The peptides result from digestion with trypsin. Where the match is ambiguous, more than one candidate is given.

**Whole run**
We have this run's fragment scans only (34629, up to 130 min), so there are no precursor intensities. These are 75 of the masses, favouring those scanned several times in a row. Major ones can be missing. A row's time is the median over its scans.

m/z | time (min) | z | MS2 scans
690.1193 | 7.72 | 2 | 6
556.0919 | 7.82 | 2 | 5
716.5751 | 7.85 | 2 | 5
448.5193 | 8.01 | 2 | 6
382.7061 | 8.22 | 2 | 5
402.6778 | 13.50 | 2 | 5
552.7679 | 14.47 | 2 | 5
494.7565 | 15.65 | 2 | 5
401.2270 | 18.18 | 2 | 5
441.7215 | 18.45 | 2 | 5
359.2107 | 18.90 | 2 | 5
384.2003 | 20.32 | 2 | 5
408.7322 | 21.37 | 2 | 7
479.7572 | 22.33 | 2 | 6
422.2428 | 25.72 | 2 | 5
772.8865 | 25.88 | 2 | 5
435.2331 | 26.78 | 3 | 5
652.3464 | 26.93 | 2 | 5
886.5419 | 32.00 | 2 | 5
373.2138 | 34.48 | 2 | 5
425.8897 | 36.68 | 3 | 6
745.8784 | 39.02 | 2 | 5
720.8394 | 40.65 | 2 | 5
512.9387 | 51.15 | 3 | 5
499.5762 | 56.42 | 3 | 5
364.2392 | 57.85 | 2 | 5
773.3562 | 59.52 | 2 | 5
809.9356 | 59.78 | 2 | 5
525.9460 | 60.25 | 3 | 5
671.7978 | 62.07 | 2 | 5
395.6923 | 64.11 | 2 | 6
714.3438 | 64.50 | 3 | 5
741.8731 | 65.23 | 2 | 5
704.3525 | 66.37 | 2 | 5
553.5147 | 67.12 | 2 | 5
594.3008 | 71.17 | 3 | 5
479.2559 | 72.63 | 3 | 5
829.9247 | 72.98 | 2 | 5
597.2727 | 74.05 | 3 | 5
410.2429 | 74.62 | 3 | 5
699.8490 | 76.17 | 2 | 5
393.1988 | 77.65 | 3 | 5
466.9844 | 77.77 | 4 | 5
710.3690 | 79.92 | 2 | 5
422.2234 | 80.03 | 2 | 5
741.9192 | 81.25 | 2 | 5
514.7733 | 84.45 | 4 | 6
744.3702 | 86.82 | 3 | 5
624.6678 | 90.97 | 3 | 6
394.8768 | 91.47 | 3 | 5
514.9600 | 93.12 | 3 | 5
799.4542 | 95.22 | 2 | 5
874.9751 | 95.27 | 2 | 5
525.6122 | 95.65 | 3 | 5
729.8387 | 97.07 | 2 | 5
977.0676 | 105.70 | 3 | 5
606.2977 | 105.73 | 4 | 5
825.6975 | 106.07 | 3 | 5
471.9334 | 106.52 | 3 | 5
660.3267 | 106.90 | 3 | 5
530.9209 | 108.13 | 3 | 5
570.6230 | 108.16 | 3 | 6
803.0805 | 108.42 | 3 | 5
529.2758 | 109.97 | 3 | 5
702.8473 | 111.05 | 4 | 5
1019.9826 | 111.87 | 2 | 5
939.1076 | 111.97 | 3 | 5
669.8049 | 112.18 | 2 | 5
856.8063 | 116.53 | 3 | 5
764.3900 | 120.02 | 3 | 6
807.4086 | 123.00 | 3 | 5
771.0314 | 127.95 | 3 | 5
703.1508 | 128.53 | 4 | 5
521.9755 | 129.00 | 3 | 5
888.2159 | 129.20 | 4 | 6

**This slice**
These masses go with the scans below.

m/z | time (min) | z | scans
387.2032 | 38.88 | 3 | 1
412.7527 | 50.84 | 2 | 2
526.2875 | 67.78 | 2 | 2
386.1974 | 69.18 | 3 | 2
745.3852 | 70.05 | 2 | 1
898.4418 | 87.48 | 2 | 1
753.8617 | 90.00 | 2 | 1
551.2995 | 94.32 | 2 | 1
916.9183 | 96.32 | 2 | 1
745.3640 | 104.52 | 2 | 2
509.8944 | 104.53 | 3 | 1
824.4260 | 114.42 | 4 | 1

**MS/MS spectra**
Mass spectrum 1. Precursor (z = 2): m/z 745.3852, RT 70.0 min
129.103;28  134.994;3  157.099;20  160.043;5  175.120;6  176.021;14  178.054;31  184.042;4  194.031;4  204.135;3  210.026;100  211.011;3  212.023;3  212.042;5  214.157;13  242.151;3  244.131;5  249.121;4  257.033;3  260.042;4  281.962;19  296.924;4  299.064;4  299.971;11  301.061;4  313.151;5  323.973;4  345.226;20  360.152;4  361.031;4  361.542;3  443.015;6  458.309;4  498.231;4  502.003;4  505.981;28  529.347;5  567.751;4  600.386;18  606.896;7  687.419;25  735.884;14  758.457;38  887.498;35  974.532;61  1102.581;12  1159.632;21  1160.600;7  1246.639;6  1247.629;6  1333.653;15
Hits:
1) GVSSGQSEASAALGLR (near certain, 99%)
Ions assigned: y1 175.120, y3 345.226, y4 458.309, y5 529.347, y6 600.386, y7 687.419, y8 758.457, y9 887.498, y10 974.532, y11 1102.581, y13 1246.639, b2 157.099, b3 244.131, b4-H2O 313.151, b6-H2O 498.231, a2 129.103, ALG internal 242.151, SSGQ internal 360.152

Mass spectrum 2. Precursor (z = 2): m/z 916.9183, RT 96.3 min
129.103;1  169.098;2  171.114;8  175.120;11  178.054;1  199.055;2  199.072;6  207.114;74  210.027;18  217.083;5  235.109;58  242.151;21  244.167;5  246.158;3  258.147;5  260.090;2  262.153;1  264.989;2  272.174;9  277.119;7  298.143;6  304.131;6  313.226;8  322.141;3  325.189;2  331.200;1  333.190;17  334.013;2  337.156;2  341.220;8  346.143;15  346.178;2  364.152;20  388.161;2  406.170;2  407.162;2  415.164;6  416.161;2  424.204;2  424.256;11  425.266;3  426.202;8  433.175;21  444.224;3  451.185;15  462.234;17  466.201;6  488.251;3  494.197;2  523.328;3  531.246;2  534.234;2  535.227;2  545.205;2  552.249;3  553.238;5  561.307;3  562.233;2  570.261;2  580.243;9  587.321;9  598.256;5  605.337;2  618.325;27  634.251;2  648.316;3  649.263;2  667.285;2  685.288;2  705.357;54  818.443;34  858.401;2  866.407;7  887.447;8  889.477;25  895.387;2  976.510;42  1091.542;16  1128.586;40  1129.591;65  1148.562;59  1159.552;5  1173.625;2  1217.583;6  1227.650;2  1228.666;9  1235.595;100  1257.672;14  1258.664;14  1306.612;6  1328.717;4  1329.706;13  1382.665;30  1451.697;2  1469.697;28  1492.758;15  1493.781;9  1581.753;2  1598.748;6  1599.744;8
Hits:
1) SFESFSGDSALSGVESAR (near certain, 99%)
Ions assigned: y1 175.120, y2 246.158, y3 333.190, y4 462.234, y5 561.307, y6 618.325, y7 705.357, y8 818.443, y9 889.477, y10 976.510, y11 1091.542, y12 1148.562, y13 1235.595, y14 1382.665, y15 1469.697, y16 1598.748, b2 235.109, b3 364.152, b4 451.185, b5 598.256, b6 685.288, y4-H2O 444.224, y13-H2O 1217.583, y15-H2O 1451.697, b3-H2O 346.143, b4-H2O 433.175, b5-H2O 580.243, a2 207.114, a5 570.261, ES-H2O internal 199.072, ES internal 217.083, LSG internal 258.147, SGD internal 260.090, FE internal 277.119, SFS-H2O internal 304.131, SFS internal 322.141, y16 isotope 1599.744
Probably mixed in: VAAVYTVPVEQQWVSR (2+, m/z 916.49): b2 171.114, b3 242.151, y2 262.153, b4 341.220, b6 605.337, y9 1128.586, y10 1227.650

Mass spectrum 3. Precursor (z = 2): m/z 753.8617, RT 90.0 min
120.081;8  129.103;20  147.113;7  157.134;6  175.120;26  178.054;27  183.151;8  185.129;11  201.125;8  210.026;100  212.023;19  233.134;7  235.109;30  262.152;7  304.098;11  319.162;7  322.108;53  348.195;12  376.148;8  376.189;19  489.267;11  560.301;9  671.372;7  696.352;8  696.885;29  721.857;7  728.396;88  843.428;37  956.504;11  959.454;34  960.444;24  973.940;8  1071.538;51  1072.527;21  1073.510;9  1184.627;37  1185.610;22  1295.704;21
Hits:
1) SSM(+15.99)IDLDPAALGGDK with an M+1 precursor (near certain, 99%)
Ions assigned: y1 147.113, y3 319.162, y4 376.189, y5 489.267, y6 560.301, y8 728.396, y9 843.428, y10 956.504, y11 1071.538, y12 1184.627, b3 322.108, y1-H2O 129.103, b3-H2O 304.098, AL-CO internal 157.134, AL internal 185.129

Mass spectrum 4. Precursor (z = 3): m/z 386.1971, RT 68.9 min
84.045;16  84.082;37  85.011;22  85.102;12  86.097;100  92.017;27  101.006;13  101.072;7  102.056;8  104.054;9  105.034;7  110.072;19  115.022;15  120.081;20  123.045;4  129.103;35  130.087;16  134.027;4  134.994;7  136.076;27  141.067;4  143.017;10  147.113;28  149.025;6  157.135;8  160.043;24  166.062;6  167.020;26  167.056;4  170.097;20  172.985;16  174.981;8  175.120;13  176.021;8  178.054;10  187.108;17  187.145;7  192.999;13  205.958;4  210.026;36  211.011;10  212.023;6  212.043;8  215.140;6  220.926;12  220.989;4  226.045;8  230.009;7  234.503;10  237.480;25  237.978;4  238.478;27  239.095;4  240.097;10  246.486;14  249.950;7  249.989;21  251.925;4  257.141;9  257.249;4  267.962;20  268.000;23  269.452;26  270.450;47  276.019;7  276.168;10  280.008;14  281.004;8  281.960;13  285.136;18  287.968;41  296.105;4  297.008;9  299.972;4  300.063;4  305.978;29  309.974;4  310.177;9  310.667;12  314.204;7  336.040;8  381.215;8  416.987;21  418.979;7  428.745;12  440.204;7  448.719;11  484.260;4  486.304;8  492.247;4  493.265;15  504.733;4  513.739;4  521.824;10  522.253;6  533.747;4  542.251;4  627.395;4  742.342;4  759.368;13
Hits:
1) LFHSYQAYK (very likely, 90%)
Ions assigned: y1 147.113, y2 310.177, y3 381.215, y6 759.368, y7 2+ 448.719, y8 2+ 522.253, y1-H2O 129.103, y1-NH3 130.087, y4-NH3 492.247, y6-NH3 742.342, y7-NH3 2+ 440.204, y8-NH3 2+ 513.739, imm Q-NH3 84.045, imm K-NH3 84.082, imm L/I 86.097, imm Q 101.072, imm H 110.072, imm F 120.081, imm Y 136.076

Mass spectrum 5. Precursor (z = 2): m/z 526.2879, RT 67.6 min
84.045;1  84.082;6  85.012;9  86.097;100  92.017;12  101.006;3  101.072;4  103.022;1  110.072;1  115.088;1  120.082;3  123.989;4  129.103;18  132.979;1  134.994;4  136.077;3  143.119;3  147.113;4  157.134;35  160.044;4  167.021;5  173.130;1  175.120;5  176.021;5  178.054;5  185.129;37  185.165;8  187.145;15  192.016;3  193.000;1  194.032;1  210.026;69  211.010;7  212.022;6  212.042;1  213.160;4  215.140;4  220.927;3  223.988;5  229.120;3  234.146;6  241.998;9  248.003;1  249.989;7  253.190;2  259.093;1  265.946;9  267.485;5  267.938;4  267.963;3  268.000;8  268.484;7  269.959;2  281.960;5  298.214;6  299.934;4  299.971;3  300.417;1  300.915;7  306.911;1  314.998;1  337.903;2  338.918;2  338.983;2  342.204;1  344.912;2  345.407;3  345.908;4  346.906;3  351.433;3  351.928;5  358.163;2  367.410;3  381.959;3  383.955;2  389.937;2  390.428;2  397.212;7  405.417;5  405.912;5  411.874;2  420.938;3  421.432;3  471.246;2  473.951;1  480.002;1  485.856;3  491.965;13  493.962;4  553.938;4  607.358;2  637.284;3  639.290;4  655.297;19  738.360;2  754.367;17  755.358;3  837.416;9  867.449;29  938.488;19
Hits:
1) IALVEEYSK (near certain, 99%)
Ions assigned: y1 147.113, y2 234.146, y3 397.212, y5 655.297, y6 754.367, y7 867.449, y8 938.488, b2 185.129, b3 298.214, y1-H2O 129.103, y5-H2O 637.284, a2 157.134, LV-CO internal 185.165, LV internal 213.160, VE internal 229.120, EE internal 259.093, LVE internal 342.204, VEE internal 358.163, LVEE internal 471.246, imm E-H2O 84.045, imm K-NH3 84.082, imm L/I 86.097, imm Y 136.077

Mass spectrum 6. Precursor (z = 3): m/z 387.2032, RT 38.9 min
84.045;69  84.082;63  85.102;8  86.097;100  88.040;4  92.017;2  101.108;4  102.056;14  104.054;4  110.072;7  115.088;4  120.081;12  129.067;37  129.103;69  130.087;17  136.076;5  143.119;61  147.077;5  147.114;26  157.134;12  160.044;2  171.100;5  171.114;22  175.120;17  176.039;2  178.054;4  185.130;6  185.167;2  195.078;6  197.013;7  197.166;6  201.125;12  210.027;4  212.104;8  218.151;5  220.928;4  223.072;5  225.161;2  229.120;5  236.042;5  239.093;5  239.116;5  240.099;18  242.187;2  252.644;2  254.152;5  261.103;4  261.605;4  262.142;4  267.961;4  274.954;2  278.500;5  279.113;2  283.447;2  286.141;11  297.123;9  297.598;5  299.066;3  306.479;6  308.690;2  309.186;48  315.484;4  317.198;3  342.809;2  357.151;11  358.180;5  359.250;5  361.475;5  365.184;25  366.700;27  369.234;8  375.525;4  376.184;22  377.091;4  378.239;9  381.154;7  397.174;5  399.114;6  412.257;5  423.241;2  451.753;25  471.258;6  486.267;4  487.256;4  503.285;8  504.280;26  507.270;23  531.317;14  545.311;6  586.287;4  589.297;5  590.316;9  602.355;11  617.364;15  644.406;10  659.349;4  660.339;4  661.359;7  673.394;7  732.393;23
Hits:
1) EQGIDLKNDK (near certain, 99%)
Ions assigned: y1 147.114, y2 262.142, y3 376.184, y4 504.280, y4 2+ 252.644, y5 617.364, y5 2+ 309.186, y6 732.393, y6 2+ 366.700, y7 2+ 423.241, y8 2+ 451.753, y1-H2O 129.103, y1-NH3 130.087, y4-H2O 486.267, y4-NH3 487.256, y9-NH3 2+ 507.270, b2-H2O 240.099, b3-H2O 297.123, a1 102.056, GID internal 286.141, DLKN internal 471.258, imm E-H2O 84.045, imm K-NH3 84.082, imm L/I 86.097, imm D 88.040, imm K 101.108

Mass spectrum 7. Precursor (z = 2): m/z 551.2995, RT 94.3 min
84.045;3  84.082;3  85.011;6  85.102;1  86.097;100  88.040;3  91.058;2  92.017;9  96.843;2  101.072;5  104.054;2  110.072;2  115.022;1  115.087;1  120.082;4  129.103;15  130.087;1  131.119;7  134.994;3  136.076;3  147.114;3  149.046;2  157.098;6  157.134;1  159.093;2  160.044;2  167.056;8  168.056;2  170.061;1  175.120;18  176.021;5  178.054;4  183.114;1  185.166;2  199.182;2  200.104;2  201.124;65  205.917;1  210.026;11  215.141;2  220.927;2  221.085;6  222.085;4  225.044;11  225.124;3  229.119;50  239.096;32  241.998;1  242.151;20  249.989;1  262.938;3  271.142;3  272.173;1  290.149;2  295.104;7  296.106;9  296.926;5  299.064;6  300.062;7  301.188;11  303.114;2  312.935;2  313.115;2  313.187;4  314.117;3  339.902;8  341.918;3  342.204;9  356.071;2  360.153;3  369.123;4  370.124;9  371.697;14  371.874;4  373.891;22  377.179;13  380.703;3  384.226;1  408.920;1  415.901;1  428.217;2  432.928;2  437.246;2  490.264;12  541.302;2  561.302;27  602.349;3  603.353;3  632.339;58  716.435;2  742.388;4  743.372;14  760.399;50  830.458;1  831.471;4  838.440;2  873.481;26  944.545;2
Hits:
1) DIIQAALSDR (near certain, 99%)
Ions assigned: y1 175.120, y2 290.149, y3 377.179, y4 490.264, y5 561.302, y6 632.339, y7 760.399, y7 2+ 380.703, y8 873.481, y8 2+ 437.246, b2 229.119, b3 342.204, b5 541.302, y3-NH3 360.153, y7-H2O 742.388, y7-NH3 743.372, y7-H2O 2+ 371.697, a1 88.040, a2 201.124, QA internal 200.104, IQ internal 242.151, QAA internal 271.142, IQA internal 313.187, IQAA internal 384.226, imm Q-NH3 84.045, imm L/I 86.097, imm Q 101.072

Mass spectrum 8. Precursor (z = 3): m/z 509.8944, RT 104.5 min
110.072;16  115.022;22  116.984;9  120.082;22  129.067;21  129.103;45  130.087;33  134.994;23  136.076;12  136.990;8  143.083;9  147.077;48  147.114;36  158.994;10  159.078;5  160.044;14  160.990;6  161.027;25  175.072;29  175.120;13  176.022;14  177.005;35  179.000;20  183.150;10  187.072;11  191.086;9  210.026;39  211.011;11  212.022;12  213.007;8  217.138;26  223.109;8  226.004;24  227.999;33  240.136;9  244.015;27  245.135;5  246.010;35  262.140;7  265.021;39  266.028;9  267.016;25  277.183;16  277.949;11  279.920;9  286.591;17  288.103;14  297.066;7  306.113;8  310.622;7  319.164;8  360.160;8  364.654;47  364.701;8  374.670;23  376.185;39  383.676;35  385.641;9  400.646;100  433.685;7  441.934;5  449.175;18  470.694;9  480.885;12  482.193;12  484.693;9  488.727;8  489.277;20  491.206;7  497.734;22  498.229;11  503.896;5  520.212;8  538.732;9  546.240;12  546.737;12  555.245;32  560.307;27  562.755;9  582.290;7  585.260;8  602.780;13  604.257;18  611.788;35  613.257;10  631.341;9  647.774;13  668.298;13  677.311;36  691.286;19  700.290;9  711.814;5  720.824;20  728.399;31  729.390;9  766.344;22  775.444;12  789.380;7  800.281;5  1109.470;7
Hits:
1) SSMIDLDPAALGGDK with a calcium ion in place of two protons (+37.947 Da); the site is not settled (very likely, 90%)
Ions assigned: y1 147.114, y2 262.140, y3 319.164, y4 376.185, y5 2+ 245.135, y6 560.307, y7 631.341, y8 728.399, y8 2+ 364.701, y10 2+ 497.734, y11 1109.470, y11 2+ 555.245, y12 2+ 611.788, y13 2+ 677.311, y14 2+ 720.824, y14 3+ 480.885, b2 175.072, b3 306.113, b7 800.281, y1-H2O 129.103, y1-NH3 130.087, y10-H2O 2+ 488.727, y11-H2O 2+ 546.240, y11-NH3 2+ 546.737, y12-H2O 2+ 602.780, y13-H2O 2+ 668.298, y14-H2O 2+ 711.814, b3-H2O 288.103, a2 147.077, parent-H2O 3+ 503.896, PAA internal 240.136, MID internal 360.160

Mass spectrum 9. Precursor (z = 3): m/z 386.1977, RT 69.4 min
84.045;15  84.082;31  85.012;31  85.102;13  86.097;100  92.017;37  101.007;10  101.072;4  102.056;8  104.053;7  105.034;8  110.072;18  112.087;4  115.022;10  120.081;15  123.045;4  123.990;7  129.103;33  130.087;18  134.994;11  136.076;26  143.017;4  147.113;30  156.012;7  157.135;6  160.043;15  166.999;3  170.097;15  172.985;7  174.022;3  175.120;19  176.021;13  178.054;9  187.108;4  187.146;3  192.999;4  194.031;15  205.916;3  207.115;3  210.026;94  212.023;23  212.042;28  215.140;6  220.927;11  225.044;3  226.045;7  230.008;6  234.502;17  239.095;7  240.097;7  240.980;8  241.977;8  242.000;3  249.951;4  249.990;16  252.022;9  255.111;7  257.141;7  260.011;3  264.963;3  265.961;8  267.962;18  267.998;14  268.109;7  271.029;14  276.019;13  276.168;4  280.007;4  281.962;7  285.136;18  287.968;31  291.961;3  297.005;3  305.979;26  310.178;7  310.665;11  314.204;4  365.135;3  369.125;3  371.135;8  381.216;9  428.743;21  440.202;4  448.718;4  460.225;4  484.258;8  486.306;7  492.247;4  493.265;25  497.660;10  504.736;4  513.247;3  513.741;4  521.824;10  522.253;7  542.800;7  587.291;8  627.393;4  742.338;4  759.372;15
The same precursor as scan 4. The peaks in common include that scan's y1, y2, y3, y6, y7 2+ and y8 2+.
Hits:
1) LFHSYQAYK (very likely, 90%)
Ions assigned: y1 147.113, y2 310.178, y3 381.216, y6 759.372, y7 2+ 448.718, y8 2+ 522.253, y1-H2O 129.103, y1-NH3 130.087, y4-NH3 492.247, y6-NH3 742.338, y7-NH3 2+ 440.202, y8-H2O 2+ 513.247, y8-NH3 2+ 513.741, imm Q-NH3 84.045, imm K-NH3 84.082, imm L/I 86.097, imm Q 101.072, imm H 110.072, imm F 120.081, imm Y 136.076

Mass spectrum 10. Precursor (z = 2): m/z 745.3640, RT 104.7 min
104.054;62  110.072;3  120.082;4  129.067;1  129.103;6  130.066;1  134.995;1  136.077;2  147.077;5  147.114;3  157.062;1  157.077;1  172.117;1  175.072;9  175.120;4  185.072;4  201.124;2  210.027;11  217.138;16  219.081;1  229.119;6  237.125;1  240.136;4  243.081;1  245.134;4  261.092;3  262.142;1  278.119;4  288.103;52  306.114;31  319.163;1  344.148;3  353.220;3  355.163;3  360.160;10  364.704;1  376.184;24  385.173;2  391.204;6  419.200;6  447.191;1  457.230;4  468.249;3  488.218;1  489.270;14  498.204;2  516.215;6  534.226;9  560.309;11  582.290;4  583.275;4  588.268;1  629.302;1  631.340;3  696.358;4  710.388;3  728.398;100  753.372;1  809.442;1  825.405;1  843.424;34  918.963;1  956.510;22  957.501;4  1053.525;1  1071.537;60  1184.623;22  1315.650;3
Relative to scan 8, this peptide measures about 37.95 Da lighter. Shared peaks include scan 8's y1, y2, y3, y4, y6, y7, y8 and y8 2+. Shifted by that mass: that scan's y11 to 1071.537.
Hits:
1) SSMIDLDPAALGGDK (near certain, 99%)
Ions assigned: y1 147.114, y2 262.142, y3 319.163, y4 376.184, y5 489.270, y6 560.309, y7 631.340, y8 728.398, y8 2+ 364.704, y9 843.424, y10 956.510, y11 1071.537, y12 1184.623, b2 175.072, b3 306.114, b4 419.200, b5 534.226, y1-H2O 129.103, y8-H2O 710.388, y11-H2O 1053.525, b2-H2O 157.062, b3-H2O 288.103, b5-H2O 516.215, b6-H2O 629.302, a2 147.077, a3 278.119, a4 391.204, ID-CO internal 201.124, MI-CO internal 217.138, SM internal 219.081, ID internal 229.119, PAA internal 240.136, MI internal 245.134, DLD internal 344.148, PAAL internal 353.220, DPAA internal 355.163, MID internal 360.160, SMID internal 447.191, IDLD internal 457.230, imm M 104.054

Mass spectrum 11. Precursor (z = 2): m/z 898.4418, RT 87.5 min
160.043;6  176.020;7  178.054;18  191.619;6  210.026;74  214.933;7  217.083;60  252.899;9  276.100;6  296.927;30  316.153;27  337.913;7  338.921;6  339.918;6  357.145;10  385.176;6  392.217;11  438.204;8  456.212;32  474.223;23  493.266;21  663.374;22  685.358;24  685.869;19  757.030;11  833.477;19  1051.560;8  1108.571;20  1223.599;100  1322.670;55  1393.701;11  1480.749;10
Hits:
1) SEVSAVN(+0.98)GSMGLGITSASK (near certain, 99%)
Ions assigned: y4 392.217, y5 493.266, y7 663.374, y9 833.477, y11 1051.560, y12 1108.571, y13 1223.599, y14 1322.670, y15 1393.701, y16 1480.749, b2 217.083, b3 316.153, b5 474.223, b4-H2O 385.176, b5-H2O 456.212

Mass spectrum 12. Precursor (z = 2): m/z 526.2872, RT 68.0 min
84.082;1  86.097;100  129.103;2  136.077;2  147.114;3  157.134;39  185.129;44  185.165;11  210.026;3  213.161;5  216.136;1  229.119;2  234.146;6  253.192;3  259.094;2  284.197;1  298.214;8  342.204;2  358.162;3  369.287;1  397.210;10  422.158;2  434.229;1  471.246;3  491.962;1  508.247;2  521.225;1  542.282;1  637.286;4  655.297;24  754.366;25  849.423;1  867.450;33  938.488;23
The same precursor as scan 5 and at about the same time. Shared peaks include scan 5's b3, y1, y2, y3, y5, y6, y7 and y8.
Hits:
1) IALVEEYSK (near certain, 99%)
Ions assigned: y1 147.114, y2 234.146, y3 397.210, y5 655.297, y6 754.366, y7 867.450, y7 2+ 434.229, y8 938.488, b2 185.129, b3 298.214, y1-H2O 129.103, y2-H2O 216.136, y4-H2O 508.247, y5-H2O 637.286, a2 157.134, LV-CO internal 185.165, LV internal 213.161, VE internal 229.119, EE internal 259.094, ALV internal 284.197, LVE internal 342.204, VEE internal 358.162, EEY internal 422.158, LVEE internal 471.246, VEEY internal 521.225, imm K-NH3 84.082, imm L/I 86.097, imm Y 136.077

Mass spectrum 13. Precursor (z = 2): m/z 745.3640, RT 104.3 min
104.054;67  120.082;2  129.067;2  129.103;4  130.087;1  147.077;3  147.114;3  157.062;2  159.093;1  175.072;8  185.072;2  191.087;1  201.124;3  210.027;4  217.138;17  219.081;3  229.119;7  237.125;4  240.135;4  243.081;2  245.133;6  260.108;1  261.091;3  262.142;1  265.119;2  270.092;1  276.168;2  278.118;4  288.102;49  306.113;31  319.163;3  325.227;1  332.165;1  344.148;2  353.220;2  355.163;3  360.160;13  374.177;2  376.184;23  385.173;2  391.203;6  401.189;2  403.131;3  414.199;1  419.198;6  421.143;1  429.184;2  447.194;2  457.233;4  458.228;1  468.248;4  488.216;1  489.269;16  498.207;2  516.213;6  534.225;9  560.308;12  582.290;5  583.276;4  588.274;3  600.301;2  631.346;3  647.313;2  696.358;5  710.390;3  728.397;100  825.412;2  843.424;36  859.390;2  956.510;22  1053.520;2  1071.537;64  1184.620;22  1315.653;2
Same precursor as scan 10 and at about the same time. Recurring here: scan 10's y5, y6, y7, y8, y9, y10, y11 and y12.
Hits:
1) SSMIDLDPAALGGDK (near certain, 99%)
Ions assigned: y1 147.114, y2 262.142, y3 319.163, y4 376.184, y5 489.269, y6 560.308, y7 631.346, y8 728.397, y9 843.424, y10 956.510, y11 1071.537, y12 1184.620, y13 1315.653, b2 175.072, b3 306.113, b4 419.198, b5 534.225, b6 647.313, b8 859.390, y1-H2O 129.103, y1-NH3 130.087, y8-H2O 710.390, y9-H2O 825.412, y11-H2O 1053.520, b2-H2O 157.062, b3-H2O 288.102, b4-H2O 401.189, b5-H2O 516.213, a2 147.077, a3 278.118, a4 391.203, SM-CO internal 191.087, ID-CO internal 201.124, MI-CO internal 217.138, SM internal 219.081, ID internal 229.119, PAA internal 240.135, MI internal 245.133, SMI internal 332.165, DLD internal 344.148, PAAL internal 353.220, DPAA internal 355.163, MID internal 360.160, SMID internal 447.194, IDLD internal 457.233, imm M 104.054

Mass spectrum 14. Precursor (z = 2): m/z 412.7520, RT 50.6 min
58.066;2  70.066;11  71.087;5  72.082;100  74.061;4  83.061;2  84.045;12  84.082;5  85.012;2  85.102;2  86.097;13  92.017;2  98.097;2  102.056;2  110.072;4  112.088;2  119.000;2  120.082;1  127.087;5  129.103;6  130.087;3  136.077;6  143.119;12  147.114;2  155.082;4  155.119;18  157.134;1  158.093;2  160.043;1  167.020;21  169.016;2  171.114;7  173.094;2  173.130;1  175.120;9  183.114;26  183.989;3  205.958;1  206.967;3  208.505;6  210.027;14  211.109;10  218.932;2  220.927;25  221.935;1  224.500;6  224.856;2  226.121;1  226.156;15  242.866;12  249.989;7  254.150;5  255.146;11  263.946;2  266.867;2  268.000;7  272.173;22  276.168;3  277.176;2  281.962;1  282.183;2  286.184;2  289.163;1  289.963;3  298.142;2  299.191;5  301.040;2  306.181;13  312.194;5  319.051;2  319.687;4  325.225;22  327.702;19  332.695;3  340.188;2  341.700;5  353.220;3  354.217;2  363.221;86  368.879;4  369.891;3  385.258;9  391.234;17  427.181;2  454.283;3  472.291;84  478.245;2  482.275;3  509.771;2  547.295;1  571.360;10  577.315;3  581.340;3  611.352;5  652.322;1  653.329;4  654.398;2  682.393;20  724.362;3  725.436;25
Hits:
1) ALPASLPR (toss-up, 60%)
2) something unlisted (toss-up, 40%)
Ions assigned: y1 175.120, y2 272.173, y3 385.258, y4 472.291, b3 282.183, b4 353.220, y1-NH3 158.093, y2-NH3 255.146, y4-H2O 454.283, a2 157.134, a4 325.225, imm P 70.066, imm L/I 86.097, imm R-NH3 112.088

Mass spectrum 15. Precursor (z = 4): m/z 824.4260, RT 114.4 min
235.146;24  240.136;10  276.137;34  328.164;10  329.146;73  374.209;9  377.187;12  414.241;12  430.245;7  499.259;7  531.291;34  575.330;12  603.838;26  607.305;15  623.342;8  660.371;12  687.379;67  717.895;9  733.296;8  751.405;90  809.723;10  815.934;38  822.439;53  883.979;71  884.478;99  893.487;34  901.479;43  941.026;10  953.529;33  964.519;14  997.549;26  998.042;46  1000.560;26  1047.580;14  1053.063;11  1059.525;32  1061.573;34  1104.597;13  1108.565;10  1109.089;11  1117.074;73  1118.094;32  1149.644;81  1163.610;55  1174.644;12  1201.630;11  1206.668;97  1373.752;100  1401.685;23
Hits: none found

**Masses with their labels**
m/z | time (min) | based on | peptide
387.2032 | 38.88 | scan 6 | EQGIDLKNDK
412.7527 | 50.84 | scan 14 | ALPASLPR (uncertain)
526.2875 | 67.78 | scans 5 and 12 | IALVEEYSK
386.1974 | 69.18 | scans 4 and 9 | LFHSYQAYK
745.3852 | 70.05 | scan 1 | GVSSGQSEASAALGLR
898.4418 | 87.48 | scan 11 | SEVSAVN(+0.98)GSMGLGITSASK
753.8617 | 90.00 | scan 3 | SSM(+15.99)IDLDPAALGGDK with an M+1 precursor
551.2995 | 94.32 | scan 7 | DIIQAALSDR
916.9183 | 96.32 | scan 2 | SFESFSGDSALSGVESAR
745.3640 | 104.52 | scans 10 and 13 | SSMIDLDPAALGGDK
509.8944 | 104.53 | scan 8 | SSMIDLDPAALGGDK with a calcium ion in place of two protons (+37.947 Da); the site is not settled
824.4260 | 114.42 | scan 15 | unassigned